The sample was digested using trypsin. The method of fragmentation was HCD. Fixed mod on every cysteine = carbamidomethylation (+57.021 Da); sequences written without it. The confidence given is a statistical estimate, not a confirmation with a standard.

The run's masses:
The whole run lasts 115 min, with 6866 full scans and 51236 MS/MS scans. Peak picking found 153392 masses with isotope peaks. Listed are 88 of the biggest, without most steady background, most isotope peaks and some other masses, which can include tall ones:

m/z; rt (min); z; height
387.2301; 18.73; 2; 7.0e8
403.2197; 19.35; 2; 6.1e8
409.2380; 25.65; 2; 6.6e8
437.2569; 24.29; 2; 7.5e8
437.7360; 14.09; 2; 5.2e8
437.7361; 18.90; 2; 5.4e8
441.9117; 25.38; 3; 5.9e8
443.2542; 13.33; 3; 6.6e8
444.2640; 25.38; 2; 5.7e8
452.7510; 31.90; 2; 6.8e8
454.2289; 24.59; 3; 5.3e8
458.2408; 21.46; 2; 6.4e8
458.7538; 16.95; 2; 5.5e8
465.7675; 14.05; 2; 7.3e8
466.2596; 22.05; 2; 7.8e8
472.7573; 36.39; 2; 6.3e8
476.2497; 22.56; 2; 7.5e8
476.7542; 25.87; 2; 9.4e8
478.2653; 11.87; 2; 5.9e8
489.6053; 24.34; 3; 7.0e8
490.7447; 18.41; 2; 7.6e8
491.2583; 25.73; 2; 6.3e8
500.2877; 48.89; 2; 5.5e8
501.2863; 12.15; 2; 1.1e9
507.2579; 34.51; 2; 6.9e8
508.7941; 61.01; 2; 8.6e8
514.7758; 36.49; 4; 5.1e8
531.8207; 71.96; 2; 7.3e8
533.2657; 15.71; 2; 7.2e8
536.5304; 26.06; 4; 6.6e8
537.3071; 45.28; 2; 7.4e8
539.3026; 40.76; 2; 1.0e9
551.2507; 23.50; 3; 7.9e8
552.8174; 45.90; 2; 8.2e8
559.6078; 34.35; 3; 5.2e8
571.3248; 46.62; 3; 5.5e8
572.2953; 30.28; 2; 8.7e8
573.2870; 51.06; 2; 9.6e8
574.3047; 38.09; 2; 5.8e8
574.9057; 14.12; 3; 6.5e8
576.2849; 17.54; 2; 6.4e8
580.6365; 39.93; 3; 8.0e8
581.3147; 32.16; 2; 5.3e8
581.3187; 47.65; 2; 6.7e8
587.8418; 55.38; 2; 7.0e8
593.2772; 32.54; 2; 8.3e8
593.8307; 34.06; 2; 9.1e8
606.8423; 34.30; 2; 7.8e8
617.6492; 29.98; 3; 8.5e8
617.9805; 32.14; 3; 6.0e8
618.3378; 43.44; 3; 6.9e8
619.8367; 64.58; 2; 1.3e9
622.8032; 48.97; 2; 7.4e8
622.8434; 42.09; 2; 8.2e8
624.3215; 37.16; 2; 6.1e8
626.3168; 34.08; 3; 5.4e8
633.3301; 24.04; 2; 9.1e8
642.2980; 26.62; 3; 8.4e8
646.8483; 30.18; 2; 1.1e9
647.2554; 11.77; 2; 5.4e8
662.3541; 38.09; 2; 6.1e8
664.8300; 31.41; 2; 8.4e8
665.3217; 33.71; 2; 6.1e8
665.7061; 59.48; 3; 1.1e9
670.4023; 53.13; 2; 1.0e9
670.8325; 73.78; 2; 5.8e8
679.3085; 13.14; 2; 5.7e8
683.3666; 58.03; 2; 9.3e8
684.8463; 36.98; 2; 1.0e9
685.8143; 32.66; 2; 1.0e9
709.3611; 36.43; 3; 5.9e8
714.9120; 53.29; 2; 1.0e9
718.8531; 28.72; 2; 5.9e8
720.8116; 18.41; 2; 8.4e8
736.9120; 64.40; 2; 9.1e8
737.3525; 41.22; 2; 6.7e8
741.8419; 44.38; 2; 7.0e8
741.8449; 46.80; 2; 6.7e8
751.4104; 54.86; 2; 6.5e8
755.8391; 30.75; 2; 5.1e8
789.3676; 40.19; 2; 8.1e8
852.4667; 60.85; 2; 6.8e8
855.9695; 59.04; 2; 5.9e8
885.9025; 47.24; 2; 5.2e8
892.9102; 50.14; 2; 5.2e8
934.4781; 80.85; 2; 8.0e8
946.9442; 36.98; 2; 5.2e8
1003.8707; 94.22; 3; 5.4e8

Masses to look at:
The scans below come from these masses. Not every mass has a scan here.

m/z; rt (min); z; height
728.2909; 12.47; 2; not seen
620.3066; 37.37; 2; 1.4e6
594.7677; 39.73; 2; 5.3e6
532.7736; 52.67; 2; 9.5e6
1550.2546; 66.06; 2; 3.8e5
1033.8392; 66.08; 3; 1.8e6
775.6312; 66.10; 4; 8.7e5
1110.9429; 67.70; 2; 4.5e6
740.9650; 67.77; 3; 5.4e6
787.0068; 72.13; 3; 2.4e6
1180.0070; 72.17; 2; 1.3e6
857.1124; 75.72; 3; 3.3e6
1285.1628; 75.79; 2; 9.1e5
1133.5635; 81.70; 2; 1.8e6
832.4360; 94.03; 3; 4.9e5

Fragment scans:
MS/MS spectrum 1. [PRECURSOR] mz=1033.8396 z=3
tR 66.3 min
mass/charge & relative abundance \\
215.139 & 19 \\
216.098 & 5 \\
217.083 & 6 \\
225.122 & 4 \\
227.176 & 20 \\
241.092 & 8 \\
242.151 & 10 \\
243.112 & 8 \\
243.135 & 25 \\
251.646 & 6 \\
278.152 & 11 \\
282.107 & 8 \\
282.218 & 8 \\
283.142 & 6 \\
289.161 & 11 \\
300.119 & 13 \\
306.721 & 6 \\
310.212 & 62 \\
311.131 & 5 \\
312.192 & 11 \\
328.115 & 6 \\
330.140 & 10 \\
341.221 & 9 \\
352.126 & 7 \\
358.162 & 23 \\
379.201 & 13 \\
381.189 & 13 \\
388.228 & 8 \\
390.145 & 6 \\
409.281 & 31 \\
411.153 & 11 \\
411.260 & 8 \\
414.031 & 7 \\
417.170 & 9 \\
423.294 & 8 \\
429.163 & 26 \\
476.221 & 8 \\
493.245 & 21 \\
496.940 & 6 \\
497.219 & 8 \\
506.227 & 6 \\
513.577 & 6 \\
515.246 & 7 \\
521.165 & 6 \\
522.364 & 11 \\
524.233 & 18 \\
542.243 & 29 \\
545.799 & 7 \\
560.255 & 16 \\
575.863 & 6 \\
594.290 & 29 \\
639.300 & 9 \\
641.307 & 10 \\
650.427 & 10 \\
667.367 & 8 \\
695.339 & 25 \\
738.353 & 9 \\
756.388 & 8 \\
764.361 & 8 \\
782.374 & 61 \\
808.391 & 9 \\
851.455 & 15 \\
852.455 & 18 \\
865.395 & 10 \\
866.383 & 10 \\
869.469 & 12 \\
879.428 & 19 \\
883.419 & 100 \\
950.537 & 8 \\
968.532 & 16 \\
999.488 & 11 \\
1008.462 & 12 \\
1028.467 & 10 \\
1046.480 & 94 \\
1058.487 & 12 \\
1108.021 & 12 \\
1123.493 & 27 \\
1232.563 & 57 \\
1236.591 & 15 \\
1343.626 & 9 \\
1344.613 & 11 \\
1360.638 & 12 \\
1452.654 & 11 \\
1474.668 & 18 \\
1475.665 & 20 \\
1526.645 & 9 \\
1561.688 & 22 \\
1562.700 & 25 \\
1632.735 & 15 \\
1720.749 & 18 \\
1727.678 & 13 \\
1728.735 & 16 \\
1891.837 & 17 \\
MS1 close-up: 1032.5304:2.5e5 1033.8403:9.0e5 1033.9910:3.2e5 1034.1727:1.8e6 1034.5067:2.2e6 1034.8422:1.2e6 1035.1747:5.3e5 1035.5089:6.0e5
Peptide candidates: {"IEDTTPLVVLQGNSASNQWYTSTTNTMK": "very strong, 99%"}
Assigned peaks:
m/z 215.139: a2
m/z 216.098: int(TN)
m/z 217.083: int(DT)
m/z 225.122: b2-H2O
m/z 242.151: int(LQ)
m/z 243.135: b2
m/z 278.152: y2
m/z 310.212: int(PLV)
m/z 312.192: int(TPL)
m/z 330.140: int(SNQ)
m/z 341.221: int(VLQ)
m/z 358.162: b3
m/z 379.201: y3
m/z 409.281: int(PLVV)
m/z 411.260: int(TPLV)
m/z 476.221: y4-NH3
m/z 493.245: y4
m/z 522.364: int(PLVVL)
m/z 542.243: b5-H2O
m/z 560.255: b5
m/z 594.290: y5
m/z 639.300: b6-H2O
m/z 650.427: int(PLVVLQ)
m/z 695.339: y6
m/z 764.361: y7-H2O
m/z 782.374: y7
m/z 851.455: b8-H2O
m/z 866.383: y8-NH3
m/z 869.469: b8
m/z 883.419: y8
m/z 968.532: b9
m/z 1028.467: y9-H2O
m/z 1046.480: y9
m/z 1232.563: y10
m/z 1360.638: y11
m/z 1474.668: y12
m/z 1475.665: y12 isotope
m/z 1561.688: y13
m/z 1562.700: y13 isotope
m/z 1632.735: y14

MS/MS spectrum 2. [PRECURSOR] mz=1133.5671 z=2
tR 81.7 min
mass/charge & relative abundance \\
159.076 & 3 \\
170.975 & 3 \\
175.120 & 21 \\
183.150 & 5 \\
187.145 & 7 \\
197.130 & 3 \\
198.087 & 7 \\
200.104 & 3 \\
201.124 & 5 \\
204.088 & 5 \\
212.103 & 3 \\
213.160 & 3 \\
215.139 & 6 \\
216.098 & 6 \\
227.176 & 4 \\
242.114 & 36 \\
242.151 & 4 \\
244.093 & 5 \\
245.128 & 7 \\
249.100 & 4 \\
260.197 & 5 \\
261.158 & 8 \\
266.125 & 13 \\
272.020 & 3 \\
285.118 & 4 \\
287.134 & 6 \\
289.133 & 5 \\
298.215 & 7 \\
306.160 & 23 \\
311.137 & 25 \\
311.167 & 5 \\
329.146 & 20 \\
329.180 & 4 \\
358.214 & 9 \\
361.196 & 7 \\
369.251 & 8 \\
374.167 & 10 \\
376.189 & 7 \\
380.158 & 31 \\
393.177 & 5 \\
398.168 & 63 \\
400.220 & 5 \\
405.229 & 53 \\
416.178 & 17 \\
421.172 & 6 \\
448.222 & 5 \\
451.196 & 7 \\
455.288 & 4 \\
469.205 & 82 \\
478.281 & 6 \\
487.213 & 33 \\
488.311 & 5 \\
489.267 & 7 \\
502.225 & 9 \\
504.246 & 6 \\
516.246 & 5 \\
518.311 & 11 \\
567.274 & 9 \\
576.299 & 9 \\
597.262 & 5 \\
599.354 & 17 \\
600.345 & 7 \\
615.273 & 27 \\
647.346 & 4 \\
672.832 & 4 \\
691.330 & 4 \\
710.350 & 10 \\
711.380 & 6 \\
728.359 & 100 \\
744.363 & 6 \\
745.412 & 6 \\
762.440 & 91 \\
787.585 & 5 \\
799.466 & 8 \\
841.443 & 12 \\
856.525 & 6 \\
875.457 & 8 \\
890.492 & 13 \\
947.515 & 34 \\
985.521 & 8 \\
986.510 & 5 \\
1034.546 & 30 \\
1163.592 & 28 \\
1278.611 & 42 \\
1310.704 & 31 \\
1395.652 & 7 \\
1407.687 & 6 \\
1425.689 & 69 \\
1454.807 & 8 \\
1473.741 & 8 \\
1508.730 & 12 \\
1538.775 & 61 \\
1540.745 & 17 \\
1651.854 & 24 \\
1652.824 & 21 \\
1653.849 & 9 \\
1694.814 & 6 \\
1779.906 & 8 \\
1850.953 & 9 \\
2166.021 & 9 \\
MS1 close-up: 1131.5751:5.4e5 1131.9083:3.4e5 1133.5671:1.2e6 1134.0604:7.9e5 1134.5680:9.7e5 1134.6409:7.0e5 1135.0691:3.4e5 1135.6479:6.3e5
Peptide candidates: {"(+42.01)-AQSSAQLLFDESGQPFIVMR": "very strong, 99%"}
Assigned peaks:
m/z 159.076: int(SA)
m/z 175.120: y1
m/z 198.087: int(QS-H2O)
m/z 200.104: int(AQ)
m/z 213.160: int(IV)
m/z 216.098: int(QS)
m/z 227.176: int(LL)
m/z 242.114: b2
m/z 242.151: int(QL)
m/z 245.128: int(PF)
m/z 261.158: int(LF)
m/z 287.134: int(SAQ)
m/z 289.133: y2-NH3
m/z 306.160: y2
m/z 311.137: b3-H2O
m/z 329.146: b3
m/z 358.214: int(PFI)
m/z 374.167: int(QSSA)
m/z 376.189: int(LFD)
m/z 398.168: b4-H2O
m/z 400.220: int(SAQL)
m/z 405.229: y3
m/z 416.178: b4
m/z 469.205: b5-H2O
m/z 487.213: b5
m/z 518.311: y4
m/z 597.262: b6-H2O
m/z 615.273: b6
m/z 710.350: b7-H2O
m/z 728.359: b7
m/z 745.412: y6-NH3
m/z 762.440: y6
m/z 841.443: b8
m/z 890.492: y7
m/z 947.515: y8
m/z 1034.546: y9
m/z 1163.592: y10
m/z 1278.611: y11
m/z 1407.687: y12-H2O
m/z 1425.689: y12
m/z 1538.775: y13
m/z 1651.854: y14
m/z 1779.906: y15
m/z 1850.953: y16

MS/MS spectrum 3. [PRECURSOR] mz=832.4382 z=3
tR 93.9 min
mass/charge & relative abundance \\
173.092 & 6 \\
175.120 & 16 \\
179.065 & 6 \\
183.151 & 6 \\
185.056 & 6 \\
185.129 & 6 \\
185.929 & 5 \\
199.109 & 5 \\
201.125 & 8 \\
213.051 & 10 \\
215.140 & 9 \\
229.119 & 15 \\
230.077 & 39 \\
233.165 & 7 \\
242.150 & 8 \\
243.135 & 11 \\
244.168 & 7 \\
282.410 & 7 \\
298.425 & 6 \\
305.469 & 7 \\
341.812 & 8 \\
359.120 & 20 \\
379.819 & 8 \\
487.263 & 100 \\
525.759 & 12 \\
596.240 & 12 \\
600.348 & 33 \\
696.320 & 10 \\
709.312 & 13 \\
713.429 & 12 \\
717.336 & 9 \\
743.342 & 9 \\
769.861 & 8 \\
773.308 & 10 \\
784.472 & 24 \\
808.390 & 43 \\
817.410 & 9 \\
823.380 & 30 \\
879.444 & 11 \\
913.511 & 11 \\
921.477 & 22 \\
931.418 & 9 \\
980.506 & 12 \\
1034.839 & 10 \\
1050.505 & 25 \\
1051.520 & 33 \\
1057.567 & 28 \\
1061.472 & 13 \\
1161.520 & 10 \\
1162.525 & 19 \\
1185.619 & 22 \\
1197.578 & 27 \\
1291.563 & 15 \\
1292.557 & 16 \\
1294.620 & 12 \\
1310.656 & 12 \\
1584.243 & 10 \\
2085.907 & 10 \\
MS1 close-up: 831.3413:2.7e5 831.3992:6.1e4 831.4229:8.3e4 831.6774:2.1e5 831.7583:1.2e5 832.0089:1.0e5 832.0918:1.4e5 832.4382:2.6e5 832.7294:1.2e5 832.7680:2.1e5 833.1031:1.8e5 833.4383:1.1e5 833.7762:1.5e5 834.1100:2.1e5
Peptide candidates: {"LHDDDLVLEFIQGSEALLPQSR": "strong, 90%"}
Assigned peaks:
m/z 175.120: y1
m/z 185.129: int(AL)
m/z 201.125: int(DL-CO)
m/z 215.140: int(LE-CO)
m/z 229.119: int(DL)
m/z 242.150: int(IQ)
m/z 243.135: int(LE)
m/z 487.263: y4
m/z 525.759: b9++
m/z 596.240: b5
m/z 600.348: y5
m/z 709.312: b6
m/z 713.429: y6
m/z 784.472: y7
m/z 808.390: b7
m/z 913.511: y8
m/z 921.477: b8
m/z 1050.505: b9
m/z 1057.567: y10
m/z 1185.619: y11
m/z 1197.578: b10
m/z 1310.656: b11

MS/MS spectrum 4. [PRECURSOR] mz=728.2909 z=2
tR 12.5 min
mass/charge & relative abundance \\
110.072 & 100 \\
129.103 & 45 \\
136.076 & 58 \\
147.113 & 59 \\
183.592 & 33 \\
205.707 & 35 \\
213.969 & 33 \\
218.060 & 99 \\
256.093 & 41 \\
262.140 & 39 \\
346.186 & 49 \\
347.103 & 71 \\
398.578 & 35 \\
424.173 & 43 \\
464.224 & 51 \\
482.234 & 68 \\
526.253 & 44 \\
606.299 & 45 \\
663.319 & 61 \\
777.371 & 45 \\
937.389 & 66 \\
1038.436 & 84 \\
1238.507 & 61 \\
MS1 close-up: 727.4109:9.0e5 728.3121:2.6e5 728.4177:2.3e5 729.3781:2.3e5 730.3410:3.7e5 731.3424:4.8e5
Peptide candidates: {"GCEATCNGPYNGR": "very strong, 99%"}
Assigned peaks:
m/z 136.076: immonium Y
m/z 218.060: b2
m/z 346.186: y3
m/z 347.103: b3
m/z 606.299: y5
m/z 663.319: y6
m/z 777.371: y7
m/z 937.389: y8
m/z 1038.436: y9
m/z 1238.507: y11

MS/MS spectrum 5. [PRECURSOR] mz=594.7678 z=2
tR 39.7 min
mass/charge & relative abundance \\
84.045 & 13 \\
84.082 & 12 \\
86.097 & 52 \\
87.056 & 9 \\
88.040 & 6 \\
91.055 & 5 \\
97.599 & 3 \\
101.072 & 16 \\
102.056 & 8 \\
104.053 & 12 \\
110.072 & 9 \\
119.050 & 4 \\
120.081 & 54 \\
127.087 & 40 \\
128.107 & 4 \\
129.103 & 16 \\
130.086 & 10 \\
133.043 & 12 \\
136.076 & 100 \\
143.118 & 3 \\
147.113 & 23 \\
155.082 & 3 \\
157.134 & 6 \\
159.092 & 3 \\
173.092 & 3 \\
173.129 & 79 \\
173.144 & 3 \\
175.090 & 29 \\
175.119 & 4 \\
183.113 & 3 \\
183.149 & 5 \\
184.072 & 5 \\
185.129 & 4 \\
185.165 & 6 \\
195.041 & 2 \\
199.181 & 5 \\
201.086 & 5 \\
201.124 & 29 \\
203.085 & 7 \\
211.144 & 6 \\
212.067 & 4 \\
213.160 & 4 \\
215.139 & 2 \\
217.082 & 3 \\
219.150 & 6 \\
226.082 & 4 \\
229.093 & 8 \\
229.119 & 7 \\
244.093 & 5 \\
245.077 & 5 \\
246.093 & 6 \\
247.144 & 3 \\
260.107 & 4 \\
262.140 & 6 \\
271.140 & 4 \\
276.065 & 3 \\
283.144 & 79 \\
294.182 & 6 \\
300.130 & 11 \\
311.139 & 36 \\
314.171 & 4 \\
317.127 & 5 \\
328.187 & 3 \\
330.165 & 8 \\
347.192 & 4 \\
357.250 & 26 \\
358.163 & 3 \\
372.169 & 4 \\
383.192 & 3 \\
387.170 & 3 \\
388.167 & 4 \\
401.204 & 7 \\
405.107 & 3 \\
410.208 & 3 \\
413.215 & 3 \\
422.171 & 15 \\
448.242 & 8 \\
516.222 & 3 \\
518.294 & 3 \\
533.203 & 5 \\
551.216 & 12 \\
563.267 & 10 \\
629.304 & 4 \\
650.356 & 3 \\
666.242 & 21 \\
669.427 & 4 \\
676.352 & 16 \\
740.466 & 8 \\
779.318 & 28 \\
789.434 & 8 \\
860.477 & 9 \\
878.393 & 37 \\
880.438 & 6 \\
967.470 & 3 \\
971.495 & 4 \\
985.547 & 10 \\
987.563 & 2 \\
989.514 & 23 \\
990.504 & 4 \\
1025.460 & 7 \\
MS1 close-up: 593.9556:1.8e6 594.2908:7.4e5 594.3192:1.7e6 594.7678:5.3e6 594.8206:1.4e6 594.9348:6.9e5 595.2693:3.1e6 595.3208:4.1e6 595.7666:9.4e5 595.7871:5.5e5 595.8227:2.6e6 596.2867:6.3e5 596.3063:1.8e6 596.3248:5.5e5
Peptide candidates: {"YFVLDECDK": "very strong, 99%"}
Assigned peaks:
m/z 84.045: immonium E-H2O
m/z 84.082: immonium K-NH3
m/z 86.097: immonium L/I
m/z 88.040: immonium D
m/z 102.056: immonium E
m/z 120.081: immonium F
m/z 129.103: y1-H2O
m/z 130.086: y1-NH3
m/z 133.043: immonium C(cam)
m/z 136.076: immonium Y
m/z 147.113: y1
m/z 185.165: int(VL-CO)
m/z 213.160: int(VL)
m/z 217.082: int(DE-CO)
m/z 219.150: int(FV-CO)
m/z 229.119: int(LD)
m/z 245.077: int(DE)
m/z 247.144: int(FV)
m/z 262.140: y2
m/z 276.065: int(CD)
m/z 283.144: a2
m/z 311.139: b2
m/z 328.187: int(VLD)
m/z 358.163: int(LDE)
m/z 405.107: int(DEC)
m/z 410.208: b3
m/z 422.171: y3
m/z 533.203: y4-H2O
m/z 551.216: y4
m/z 666.242: y5
m/z 779.318: y6
m/z 878.393: y7
m/z 1025.460: y8
Probably co-isolated: TVEAILDTAEK, 2+, precursor 595.32. Ions: b2 201.124, b3 330.165, y3 347.192, b4 401.204, y4 448.242, y5 563.267, y6 676.352, y7 789.434, y8 860.477, y9 989.514

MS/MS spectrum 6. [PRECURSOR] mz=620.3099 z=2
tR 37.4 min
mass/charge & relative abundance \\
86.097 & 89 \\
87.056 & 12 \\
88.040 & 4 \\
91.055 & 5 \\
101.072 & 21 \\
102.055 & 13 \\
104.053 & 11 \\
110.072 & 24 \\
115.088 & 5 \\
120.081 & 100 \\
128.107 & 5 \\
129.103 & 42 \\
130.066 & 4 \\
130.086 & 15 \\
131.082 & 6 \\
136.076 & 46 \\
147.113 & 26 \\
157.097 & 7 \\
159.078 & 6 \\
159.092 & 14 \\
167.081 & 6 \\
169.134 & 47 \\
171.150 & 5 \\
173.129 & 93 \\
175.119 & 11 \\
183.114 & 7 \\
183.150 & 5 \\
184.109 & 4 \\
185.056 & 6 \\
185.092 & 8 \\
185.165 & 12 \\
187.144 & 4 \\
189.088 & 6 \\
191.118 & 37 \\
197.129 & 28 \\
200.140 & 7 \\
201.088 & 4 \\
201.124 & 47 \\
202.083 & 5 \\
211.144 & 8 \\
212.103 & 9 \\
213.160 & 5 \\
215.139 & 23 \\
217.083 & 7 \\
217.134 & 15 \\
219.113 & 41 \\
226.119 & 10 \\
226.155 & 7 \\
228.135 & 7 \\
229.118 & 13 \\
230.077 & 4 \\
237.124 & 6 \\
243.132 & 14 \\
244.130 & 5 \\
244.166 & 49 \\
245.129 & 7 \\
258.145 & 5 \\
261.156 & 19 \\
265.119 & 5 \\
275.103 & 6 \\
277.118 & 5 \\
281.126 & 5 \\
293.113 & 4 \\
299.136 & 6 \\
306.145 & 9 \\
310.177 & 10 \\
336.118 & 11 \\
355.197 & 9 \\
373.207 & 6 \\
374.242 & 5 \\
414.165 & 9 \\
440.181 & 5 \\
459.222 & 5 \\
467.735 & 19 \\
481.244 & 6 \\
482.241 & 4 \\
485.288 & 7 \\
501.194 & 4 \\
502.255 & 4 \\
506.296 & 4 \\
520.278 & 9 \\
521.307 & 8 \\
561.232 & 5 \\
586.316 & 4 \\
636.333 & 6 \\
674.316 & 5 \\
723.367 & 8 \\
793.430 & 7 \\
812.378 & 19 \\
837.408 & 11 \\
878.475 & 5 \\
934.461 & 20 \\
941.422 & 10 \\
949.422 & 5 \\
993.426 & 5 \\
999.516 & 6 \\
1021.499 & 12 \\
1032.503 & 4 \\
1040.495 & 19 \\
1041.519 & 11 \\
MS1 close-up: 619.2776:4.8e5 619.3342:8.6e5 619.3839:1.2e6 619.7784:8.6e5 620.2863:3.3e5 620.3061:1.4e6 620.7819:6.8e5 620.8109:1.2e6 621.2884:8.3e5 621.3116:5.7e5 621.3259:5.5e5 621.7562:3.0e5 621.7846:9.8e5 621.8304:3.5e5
Peptide candidates: {"FASPNSDFLNK": "strong, 90%"}
Assigned peaks:
m/z 86.097: immonium L/I
m/z 87.056: immonium N
m/z 88.040: immonium D
m/z 120.081: immonium F
m/z 129.103: y1-H2O
m/z 130.086: y1-NH3
m/z 147.113: y1
m/z 191.118: a2
m/z 219.113: b2
m/z 244.130: y2-NH3
m/z 261.156: y2
m/z 281.126: int(SPN-H2O)
m/z 299.136: int(SPN)
m/z 306.145: b3
m/z 374.242: y3
m/z 414.165: int(PNSD)
m/z 459.222: y8-NH3++
m/z 467.735: y8++
m/z 521.307: y4
m/z 561.232: int(PNSDF)
m/z 636.333: y5
m/z 674.316: int(PNSDFL)
m/z 723.367: y6
m/z 837.408: y7
m/z 934.461: y8
m/z 1021.499: y9

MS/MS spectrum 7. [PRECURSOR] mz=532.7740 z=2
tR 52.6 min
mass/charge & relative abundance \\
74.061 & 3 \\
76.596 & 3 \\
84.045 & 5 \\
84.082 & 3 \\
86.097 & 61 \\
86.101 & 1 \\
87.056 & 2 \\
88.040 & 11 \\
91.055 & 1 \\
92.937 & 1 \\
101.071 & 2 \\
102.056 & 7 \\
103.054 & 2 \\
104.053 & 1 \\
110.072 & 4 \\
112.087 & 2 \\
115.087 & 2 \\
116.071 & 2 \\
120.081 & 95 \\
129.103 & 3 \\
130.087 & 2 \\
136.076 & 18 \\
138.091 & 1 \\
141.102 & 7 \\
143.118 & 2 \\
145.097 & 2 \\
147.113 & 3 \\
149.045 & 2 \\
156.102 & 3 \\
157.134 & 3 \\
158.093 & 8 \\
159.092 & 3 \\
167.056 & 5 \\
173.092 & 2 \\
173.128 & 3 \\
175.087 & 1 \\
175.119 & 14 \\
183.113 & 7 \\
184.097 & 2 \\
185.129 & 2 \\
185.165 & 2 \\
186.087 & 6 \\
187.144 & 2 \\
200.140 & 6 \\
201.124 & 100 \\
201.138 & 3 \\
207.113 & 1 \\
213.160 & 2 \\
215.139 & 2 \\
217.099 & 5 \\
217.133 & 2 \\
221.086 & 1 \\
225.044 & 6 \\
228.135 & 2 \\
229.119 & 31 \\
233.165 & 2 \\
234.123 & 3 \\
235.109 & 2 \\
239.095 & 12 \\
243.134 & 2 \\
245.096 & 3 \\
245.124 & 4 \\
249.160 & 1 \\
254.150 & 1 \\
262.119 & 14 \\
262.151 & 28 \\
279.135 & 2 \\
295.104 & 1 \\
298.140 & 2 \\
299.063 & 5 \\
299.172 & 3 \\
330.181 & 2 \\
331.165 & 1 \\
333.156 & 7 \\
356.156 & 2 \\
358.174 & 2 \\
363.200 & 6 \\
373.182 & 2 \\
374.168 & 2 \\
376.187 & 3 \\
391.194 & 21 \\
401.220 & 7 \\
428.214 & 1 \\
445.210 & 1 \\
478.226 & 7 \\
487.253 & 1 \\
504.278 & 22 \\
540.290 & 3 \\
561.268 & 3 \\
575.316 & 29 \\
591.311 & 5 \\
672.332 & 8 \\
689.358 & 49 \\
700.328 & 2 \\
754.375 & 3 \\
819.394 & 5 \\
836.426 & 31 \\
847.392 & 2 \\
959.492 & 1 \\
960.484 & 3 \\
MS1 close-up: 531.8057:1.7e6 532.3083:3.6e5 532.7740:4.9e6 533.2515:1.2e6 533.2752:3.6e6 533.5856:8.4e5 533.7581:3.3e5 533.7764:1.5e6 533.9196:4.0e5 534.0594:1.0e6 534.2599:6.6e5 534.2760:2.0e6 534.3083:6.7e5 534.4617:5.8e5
Peptide candidates: {"DLFNAIESR": "very strong, 99%"}
Assigned peaks:
m/z 84.045: immonium E-H2O
m/z 86.097: immonium L/I
m/z 87.056: immonium N
m/z 88.040: a1
m/z 102.056: immonium E
m/z 112.087: immonium R-NH3
m/z 120.081: immonium F
m/z 157.134: int(AI-CO)
m/z 158.093: y1-NH3
m/z 175.119: y1
m/z 185.129: int(AI)
m/z 186.087: int(NA)
m/z 201.124: a2
m/z 215.139: int(IE-CO)
m/z 229.119: b2
m/z 234.123: int(FN-CO)
m/z 243.134: int(IE)
m/z 245.124: y2-NH3
m/z 262.119: int(FN)
m/z 262.151: y2
m/z 299.172: int(NAI)
m/z 333.156: int(FNA)
m/z 358.174: b3-H2O
m/z 373.182: y3-H2O
m/z 374.168: y3-NH3
m/z 376.187: b3
m/z 391.194: y3
m/z 428.214: int(NAIE)
m/z 487.253: y4-NH3
m/z 504.278: y4
m/z 561.268: b5
m/z 575.316: y5
m/z 672.332: y6-NH3
m/z 689.358: y6
m/z 819.394: y7-NH3
m/z 836.426: y7

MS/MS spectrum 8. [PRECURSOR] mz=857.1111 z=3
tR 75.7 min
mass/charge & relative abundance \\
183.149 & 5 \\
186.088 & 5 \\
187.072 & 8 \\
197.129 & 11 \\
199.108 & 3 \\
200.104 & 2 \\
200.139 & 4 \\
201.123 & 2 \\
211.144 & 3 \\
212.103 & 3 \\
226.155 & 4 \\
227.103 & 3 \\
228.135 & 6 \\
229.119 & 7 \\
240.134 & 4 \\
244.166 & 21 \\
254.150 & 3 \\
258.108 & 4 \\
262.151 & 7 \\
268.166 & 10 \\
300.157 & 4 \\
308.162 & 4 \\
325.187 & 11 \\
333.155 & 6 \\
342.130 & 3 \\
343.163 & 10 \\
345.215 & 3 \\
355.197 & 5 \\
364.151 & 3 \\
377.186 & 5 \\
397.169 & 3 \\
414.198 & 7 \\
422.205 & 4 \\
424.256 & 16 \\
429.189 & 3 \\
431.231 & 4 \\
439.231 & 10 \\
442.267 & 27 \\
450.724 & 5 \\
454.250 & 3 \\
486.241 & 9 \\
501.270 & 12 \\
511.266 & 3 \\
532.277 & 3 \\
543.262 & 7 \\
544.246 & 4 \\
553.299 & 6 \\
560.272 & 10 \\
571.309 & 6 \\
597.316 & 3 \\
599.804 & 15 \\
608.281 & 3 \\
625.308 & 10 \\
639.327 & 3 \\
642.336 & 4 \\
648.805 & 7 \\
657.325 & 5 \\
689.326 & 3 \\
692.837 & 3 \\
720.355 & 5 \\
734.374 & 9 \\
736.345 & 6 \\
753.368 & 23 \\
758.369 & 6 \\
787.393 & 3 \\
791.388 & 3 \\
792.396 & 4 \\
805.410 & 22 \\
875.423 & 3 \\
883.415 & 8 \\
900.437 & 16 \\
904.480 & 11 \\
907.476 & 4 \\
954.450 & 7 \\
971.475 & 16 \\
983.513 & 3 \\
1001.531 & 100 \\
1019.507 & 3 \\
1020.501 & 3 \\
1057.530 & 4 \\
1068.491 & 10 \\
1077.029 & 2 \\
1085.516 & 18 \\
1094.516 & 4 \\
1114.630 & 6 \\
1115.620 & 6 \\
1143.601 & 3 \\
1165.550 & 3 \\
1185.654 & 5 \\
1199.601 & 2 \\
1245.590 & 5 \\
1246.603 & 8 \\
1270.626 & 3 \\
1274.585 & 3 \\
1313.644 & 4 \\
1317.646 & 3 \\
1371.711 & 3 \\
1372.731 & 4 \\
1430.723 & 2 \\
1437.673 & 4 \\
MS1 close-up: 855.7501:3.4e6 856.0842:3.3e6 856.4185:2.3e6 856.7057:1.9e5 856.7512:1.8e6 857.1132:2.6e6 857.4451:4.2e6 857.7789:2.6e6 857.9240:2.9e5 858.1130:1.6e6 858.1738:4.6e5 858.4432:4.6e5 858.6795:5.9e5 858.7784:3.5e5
Peptide candidates: {"NPINWQFANIDAALPVAYEPTPK": "very strong, 99%"}
Assigned peaks:
m/z 183.149: int(PI-CO)
m/z 186.088: int(AN)
m/z 197.129: int(PV)
m/z 199.108: int(PT)
m/z 200.139: int(IN-CO)
m/z 201.123: int(ID-CO)
m/z 211.144: int(PI)
m/z 212.103: b2
m/z 226.155: y2-H2O
m/z 227.103: int(EP)
m/z 228.135: int(IN)
m/z 229.119: int(ID)
m/z 244.166: y2
m/z 258.108: int(DAA)
m/z 268.166: int(PVA)
m/z 300.157: int(IDA)
m/z 308.162: b3-NH3
m/z 325.187: b3
m/z 333.155: int(FAN)
m/z 343.163: int(NID)
m/z 345.215: y3
m/z 364.151: int(AYE)
m/z 414.198: int(ANID)
m/z 422.205: b4-NH3
m/z 424.256: y4-H2O
m/z 429.189: int(NWQ)
m/z 431.231: int(PVAY)
m/z 439.231: b4
m/z 442.267: y4
m/z 501.270: y9++
m/z 511.266: int(PINW)
m/z 553.299: y5-H2O
m/z 560.272: int(PVAYE)
m/z 571.309: y5
m/z 597.316: a5
m/z 608.281: b5-NH3
m/z 625.308: b5
m/z 639.327: int(PINWQ)
m/z 657.325: int(PVAYEP)
m/z 734.374: y6
m/z 736.345: b6-NH3
m/z 753.368: b6
m/z 787.393: y7-H2O
m/z 805.410: y7
m/z 883.415: b7-NH3
m/z 900.437: b7
m/z 904.480: y8
m/z 954.450: b8-NH3
m/z 971.475: b8
m/z 983.513: y9-H2O
m/z 1001.531: y9
m/z 1057.530: y19-NH3++
m/z 1068.491: b9-NH3
m/z 1085.516: b9
m/z 1185.654: y11
m/z 1371.711: y13
Probably co-isolated: EGVEPIMGHWLAPEDLATELDSR, 3+, precursor 855.75. Ions: b2 187.072, y2 262.151, y6 720.355, y7 791.388, y9 1019.507, y11 1245.590

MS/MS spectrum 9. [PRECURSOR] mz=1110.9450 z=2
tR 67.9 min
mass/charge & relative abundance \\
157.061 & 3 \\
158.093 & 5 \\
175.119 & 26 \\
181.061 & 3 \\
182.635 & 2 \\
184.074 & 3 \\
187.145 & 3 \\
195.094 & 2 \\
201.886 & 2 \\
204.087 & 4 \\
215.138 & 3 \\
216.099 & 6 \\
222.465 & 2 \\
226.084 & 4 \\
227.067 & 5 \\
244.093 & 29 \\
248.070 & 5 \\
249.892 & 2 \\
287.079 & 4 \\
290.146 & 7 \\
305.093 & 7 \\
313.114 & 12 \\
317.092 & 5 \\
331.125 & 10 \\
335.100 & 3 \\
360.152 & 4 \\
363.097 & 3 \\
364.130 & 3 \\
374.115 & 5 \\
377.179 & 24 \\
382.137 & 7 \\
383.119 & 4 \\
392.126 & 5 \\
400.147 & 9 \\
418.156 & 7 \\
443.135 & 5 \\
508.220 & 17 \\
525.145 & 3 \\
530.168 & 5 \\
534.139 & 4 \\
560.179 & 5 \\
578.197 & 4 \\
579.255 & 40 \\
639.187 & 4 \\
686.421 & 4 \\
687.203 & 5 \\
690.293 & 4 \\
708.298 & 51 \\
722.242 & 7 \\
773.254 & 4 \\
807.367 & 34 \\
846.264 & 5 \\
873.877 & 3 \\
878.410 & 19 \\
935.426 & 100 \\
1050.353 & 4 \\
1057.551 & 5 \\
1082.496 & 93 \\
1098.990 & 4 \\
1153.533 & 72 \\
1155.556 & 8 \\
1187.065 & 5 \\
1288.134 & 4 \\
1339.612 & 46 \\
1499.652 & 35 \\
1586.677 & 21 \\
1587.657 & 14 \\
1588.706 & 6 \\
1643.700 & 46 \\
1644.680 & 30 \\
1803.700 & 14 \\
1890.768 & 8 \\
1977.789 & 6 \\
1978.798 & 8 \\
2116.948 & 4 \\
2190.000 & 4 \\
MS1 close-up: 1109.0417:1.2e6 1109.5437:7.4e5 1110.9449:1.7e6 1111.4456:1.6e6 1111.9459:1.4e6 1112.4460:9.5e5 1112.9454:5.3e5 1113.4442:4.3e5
Peptide candidates: {"DQSSCGSCWAFGAVEAMSDR": "very strong, 99%"}
Assigned peaks:
m/z 158.093: y1-NH3
m/z 175.119: y1
m/z 216.099: a2
m/z 226.084: b2-H2O
m/z 227.067: b2-NH3
m/z 244.093: b2
m/z 248.070: int(SC)
m/z 287.079: int(SCG-H2O)
m/z 290.146: y2
m/z 305.093: int(SCG)
m/z 313.114: b3-H2O
m/z 317.092: int(SSC-H2O)
m/z 331.125: b3
m/z 335.100: int(SSC)
m/z 360.152: y3-NH3
m/z 377.179: y3
m/z 392.126: int(SSCG)
m/z 400.147: b4-H2O
m/z 418.156: b4
m/z 508.220: y4
m/z 560.179: b5-H2O
m/z 579.255: y5
m/z 690.293: y6-H2O
m/z 708.298: y6
m/z 722.242: b7
m/z 807.367: y7
m/z 878.410: y8
m/z 935.426: y9
m/z 1082.496: y10
m/z 1153.533: y11
m/z 1339.612: y12
m/z 1499.652: y13
m/z 1586.677: y14
m/z 1643.700: y15
m/z 1890.768: y17
m/z 1977.789: y18
m/z 1978.798: y18 isotope

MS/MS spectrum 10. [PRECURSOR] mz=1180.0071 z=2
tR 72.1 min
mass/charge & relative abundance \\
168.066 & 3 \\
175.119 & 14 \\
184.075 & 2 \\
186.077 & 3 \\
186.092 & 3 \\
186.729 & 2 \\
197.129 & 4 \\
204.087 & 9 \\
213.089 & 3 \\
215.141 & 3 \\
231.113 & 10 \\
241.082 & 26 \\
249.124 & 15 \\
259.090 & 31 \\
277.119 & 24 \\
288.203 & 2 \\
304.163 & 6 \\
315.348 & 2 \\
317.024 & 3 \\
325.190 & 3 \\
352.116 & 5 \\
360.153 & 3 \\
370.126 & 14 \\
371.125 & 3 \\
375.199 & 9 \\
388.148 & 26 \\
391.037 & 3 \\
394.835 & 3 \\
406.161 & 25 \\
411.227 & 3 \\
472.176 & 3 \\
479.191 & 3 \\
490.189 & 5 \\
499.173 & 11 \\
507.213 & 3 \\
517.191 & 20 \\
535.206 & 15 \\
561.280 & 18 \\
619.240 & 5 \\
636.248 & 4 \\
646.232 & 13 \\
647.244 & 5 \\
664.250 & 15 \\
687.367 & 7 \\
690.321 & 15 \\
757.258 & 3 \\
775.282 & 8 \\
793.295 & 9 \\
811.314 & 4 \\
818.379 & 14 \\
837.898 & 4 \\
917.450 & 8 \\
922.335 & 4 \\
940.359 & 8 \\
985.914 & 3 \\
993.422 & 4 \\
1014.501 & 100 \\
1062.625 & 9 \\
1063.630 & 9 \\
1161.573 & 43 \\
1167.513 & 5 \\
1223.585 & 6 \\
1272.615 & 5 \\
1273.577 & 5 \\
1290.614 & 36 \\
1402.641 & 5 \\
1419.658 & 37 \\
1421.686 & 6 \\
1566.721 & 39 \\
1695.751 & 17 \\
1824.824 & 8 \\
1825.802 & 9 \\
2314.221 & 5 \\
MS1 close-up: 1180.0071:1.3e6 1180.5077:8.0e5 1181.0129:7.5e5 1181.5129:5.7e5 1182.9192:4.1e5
Peptide candidates: {"EFEEEEFEEFPVQEWAER": "very strong, 99%"}
Assigned peaks:
m/z 175.119: y1
m/z 197.129: int(PV)
m/z 249.124: a2
m/z 277.119: b2
m/z 304.163: y2
m/z 325.190: int(PVQ)
m/z 375.199: y3
m/z 388.148: b3-H2O
m/z 406.161: b3
m/z 507.213: a4
m/z 517.191: b4-H2O
m/z 535.206: b4
m/z 561.280: y4
m/z 636.248: a5
m/z 646.232: b5-H2O
m/z 664.250: b5
m/z 690.321: y5
m/z 775.282: b6-H2O
m/z 793.295: b6
m/z 818.379: y6
m/z 917.450: y7
m/z 940.359: b7
m/z 1014.501: y8
m/z 1161.573: y9
m/z 1272.615: y10-H2O
m/z 1273.577: y10-NH3
m/z 1290.614: y10
m/z 1402.641: y11-NH3
m/z 1419.658: y11
m/z 1566.721: y12
m/z 1824.824: y14

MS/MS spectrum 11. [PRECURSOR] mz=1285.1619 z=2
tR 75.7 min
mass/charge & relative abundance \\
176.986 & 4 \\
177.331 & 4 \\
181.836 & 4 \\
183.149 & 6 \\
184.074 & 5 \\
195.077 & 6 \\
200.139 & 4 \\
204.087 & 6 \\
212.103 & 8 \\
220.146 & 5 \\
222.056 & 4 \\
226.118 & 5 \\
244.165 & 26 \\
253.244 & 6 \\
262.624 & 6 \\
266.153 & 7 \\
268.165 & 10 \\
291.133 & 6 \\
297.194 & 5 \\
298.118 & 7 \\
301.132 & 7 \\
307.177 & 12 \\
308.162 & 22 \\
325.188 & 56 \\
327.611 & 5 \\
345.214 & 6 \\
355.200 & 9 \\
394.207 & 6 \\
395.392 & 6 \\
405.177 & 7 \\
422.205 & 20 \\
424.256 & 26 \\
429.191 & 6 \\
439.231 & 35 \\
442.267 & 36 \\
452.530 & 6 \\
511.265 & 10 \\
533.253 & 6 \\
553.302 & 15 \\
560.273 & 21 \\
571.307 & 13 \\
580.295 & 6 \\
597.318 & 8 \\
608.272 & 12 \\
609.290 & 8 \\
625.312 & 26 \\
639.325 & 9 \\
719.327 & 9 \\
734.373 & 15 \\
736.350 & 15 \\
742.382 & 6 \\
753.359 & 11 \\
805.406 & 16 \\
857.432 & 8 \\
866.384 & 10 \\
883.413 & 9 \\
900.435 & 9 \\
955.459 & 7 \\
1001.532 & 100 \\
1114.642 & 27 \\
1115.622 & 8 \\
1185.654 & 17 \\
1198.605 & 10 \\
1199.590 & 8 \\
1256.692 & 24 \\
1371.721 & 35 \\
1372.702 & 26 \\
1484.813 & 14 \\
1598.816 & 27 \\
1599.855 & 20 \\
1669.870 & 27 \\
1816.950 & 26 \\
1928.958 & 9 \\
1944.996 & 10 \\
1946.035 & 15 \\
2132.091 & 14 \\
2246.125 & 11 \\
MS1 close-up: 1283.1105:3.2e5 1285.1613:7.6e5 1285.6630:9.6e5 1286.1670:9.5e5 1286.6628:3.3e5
Same neutral mass as scan 8, at another charge and at about the same time. The peaks in common include that scan's y3, y4, y5, y6, y7, y9, y11 and y13.
Peptide candidates: {"NPINWQFANIDAALPVAYEPTPK": "very strong, 99%"}
Assigned peaks:
m/z 195.077: b2-NH3
m/z 212.103: b2
m/z 244.165: y2
m/z 268.165: int(PVA)
m/z 297.194: a3
m/z 301.132: int(NW)
m/z 307.177: b3-H2O
m/z 308.162: b3-NH3
m/z 325.188: b3
m/z 345.214: y3
m/z 422.205: b4-NH3
m/z 424.256: y4-H2O
m/z 429.191: int(NWQ)
m/z 439.231: b4
m/z 442.267: y4
m/z 511.265: int(PINW)
m/z 533.253: int(WQFA)
m/z 553.302: y5-H2O
m/z 560.273: int(PVAYE)
m/z 571.307: y5
m/z 597.318: a5
m/z 625.312: b5
m/z 639.325: int(PINWQ)
m/z 734.373: y6
m/z 736.350: b6-NH3
m/z 753.359: b6
m/z 805.406: y7
m/z 883.413: b7-NH3
m/z 900.435: b7
m/z 1001.532: y9
m/z 1185.654: y11
m/z 1198.605: b10
m/z 1256.692: y12
m/z 1371.721: y13
m/z 1484.813: y14
m/z 1669.870: y16
m/z 1816.950: y17
m/z 1944.996: y18

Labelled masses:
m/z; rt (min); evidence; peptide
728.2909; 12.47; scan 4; GCEATCNGPYNGR
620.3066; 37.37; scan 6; FASPNSDFLNK
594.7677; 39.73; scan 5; YFVLDECDK
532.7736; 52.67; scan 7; DLFNAIESR
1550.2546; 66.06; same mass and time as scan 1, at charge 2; IEDTTPLVVLQGNSASNQWYTSTTNTMK
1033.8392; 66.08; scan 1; IEDTTPLVVLQGNSASNQWYTSTTNTMK
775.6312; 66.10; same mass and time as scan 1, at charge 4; IEDTTPLVVLQGNSASNQWYTSTTNTMK
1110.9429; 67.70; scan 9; DQSSCGSCWAFGAVEAMSDR
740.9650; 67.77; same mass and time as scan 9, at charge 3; DQSSCGSCWAFGAVEAMSDR
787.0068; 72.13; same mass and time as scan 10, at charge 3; EFEEEEFEEFPVQEWAER
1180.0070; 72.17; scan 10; EFEEEEFEEFPVQEWAER
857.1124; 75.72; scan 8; NPINWQFANIDAALPVAYEPTPK
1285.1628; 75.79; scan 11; NPINWQFANIDAALPVAYEPTPK
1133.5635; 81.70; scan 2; (+42.01)-AQSSAQLLFDESGQPFIVMR
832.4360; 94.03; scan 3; LHDDDLVLEFIQGSEALLPQSR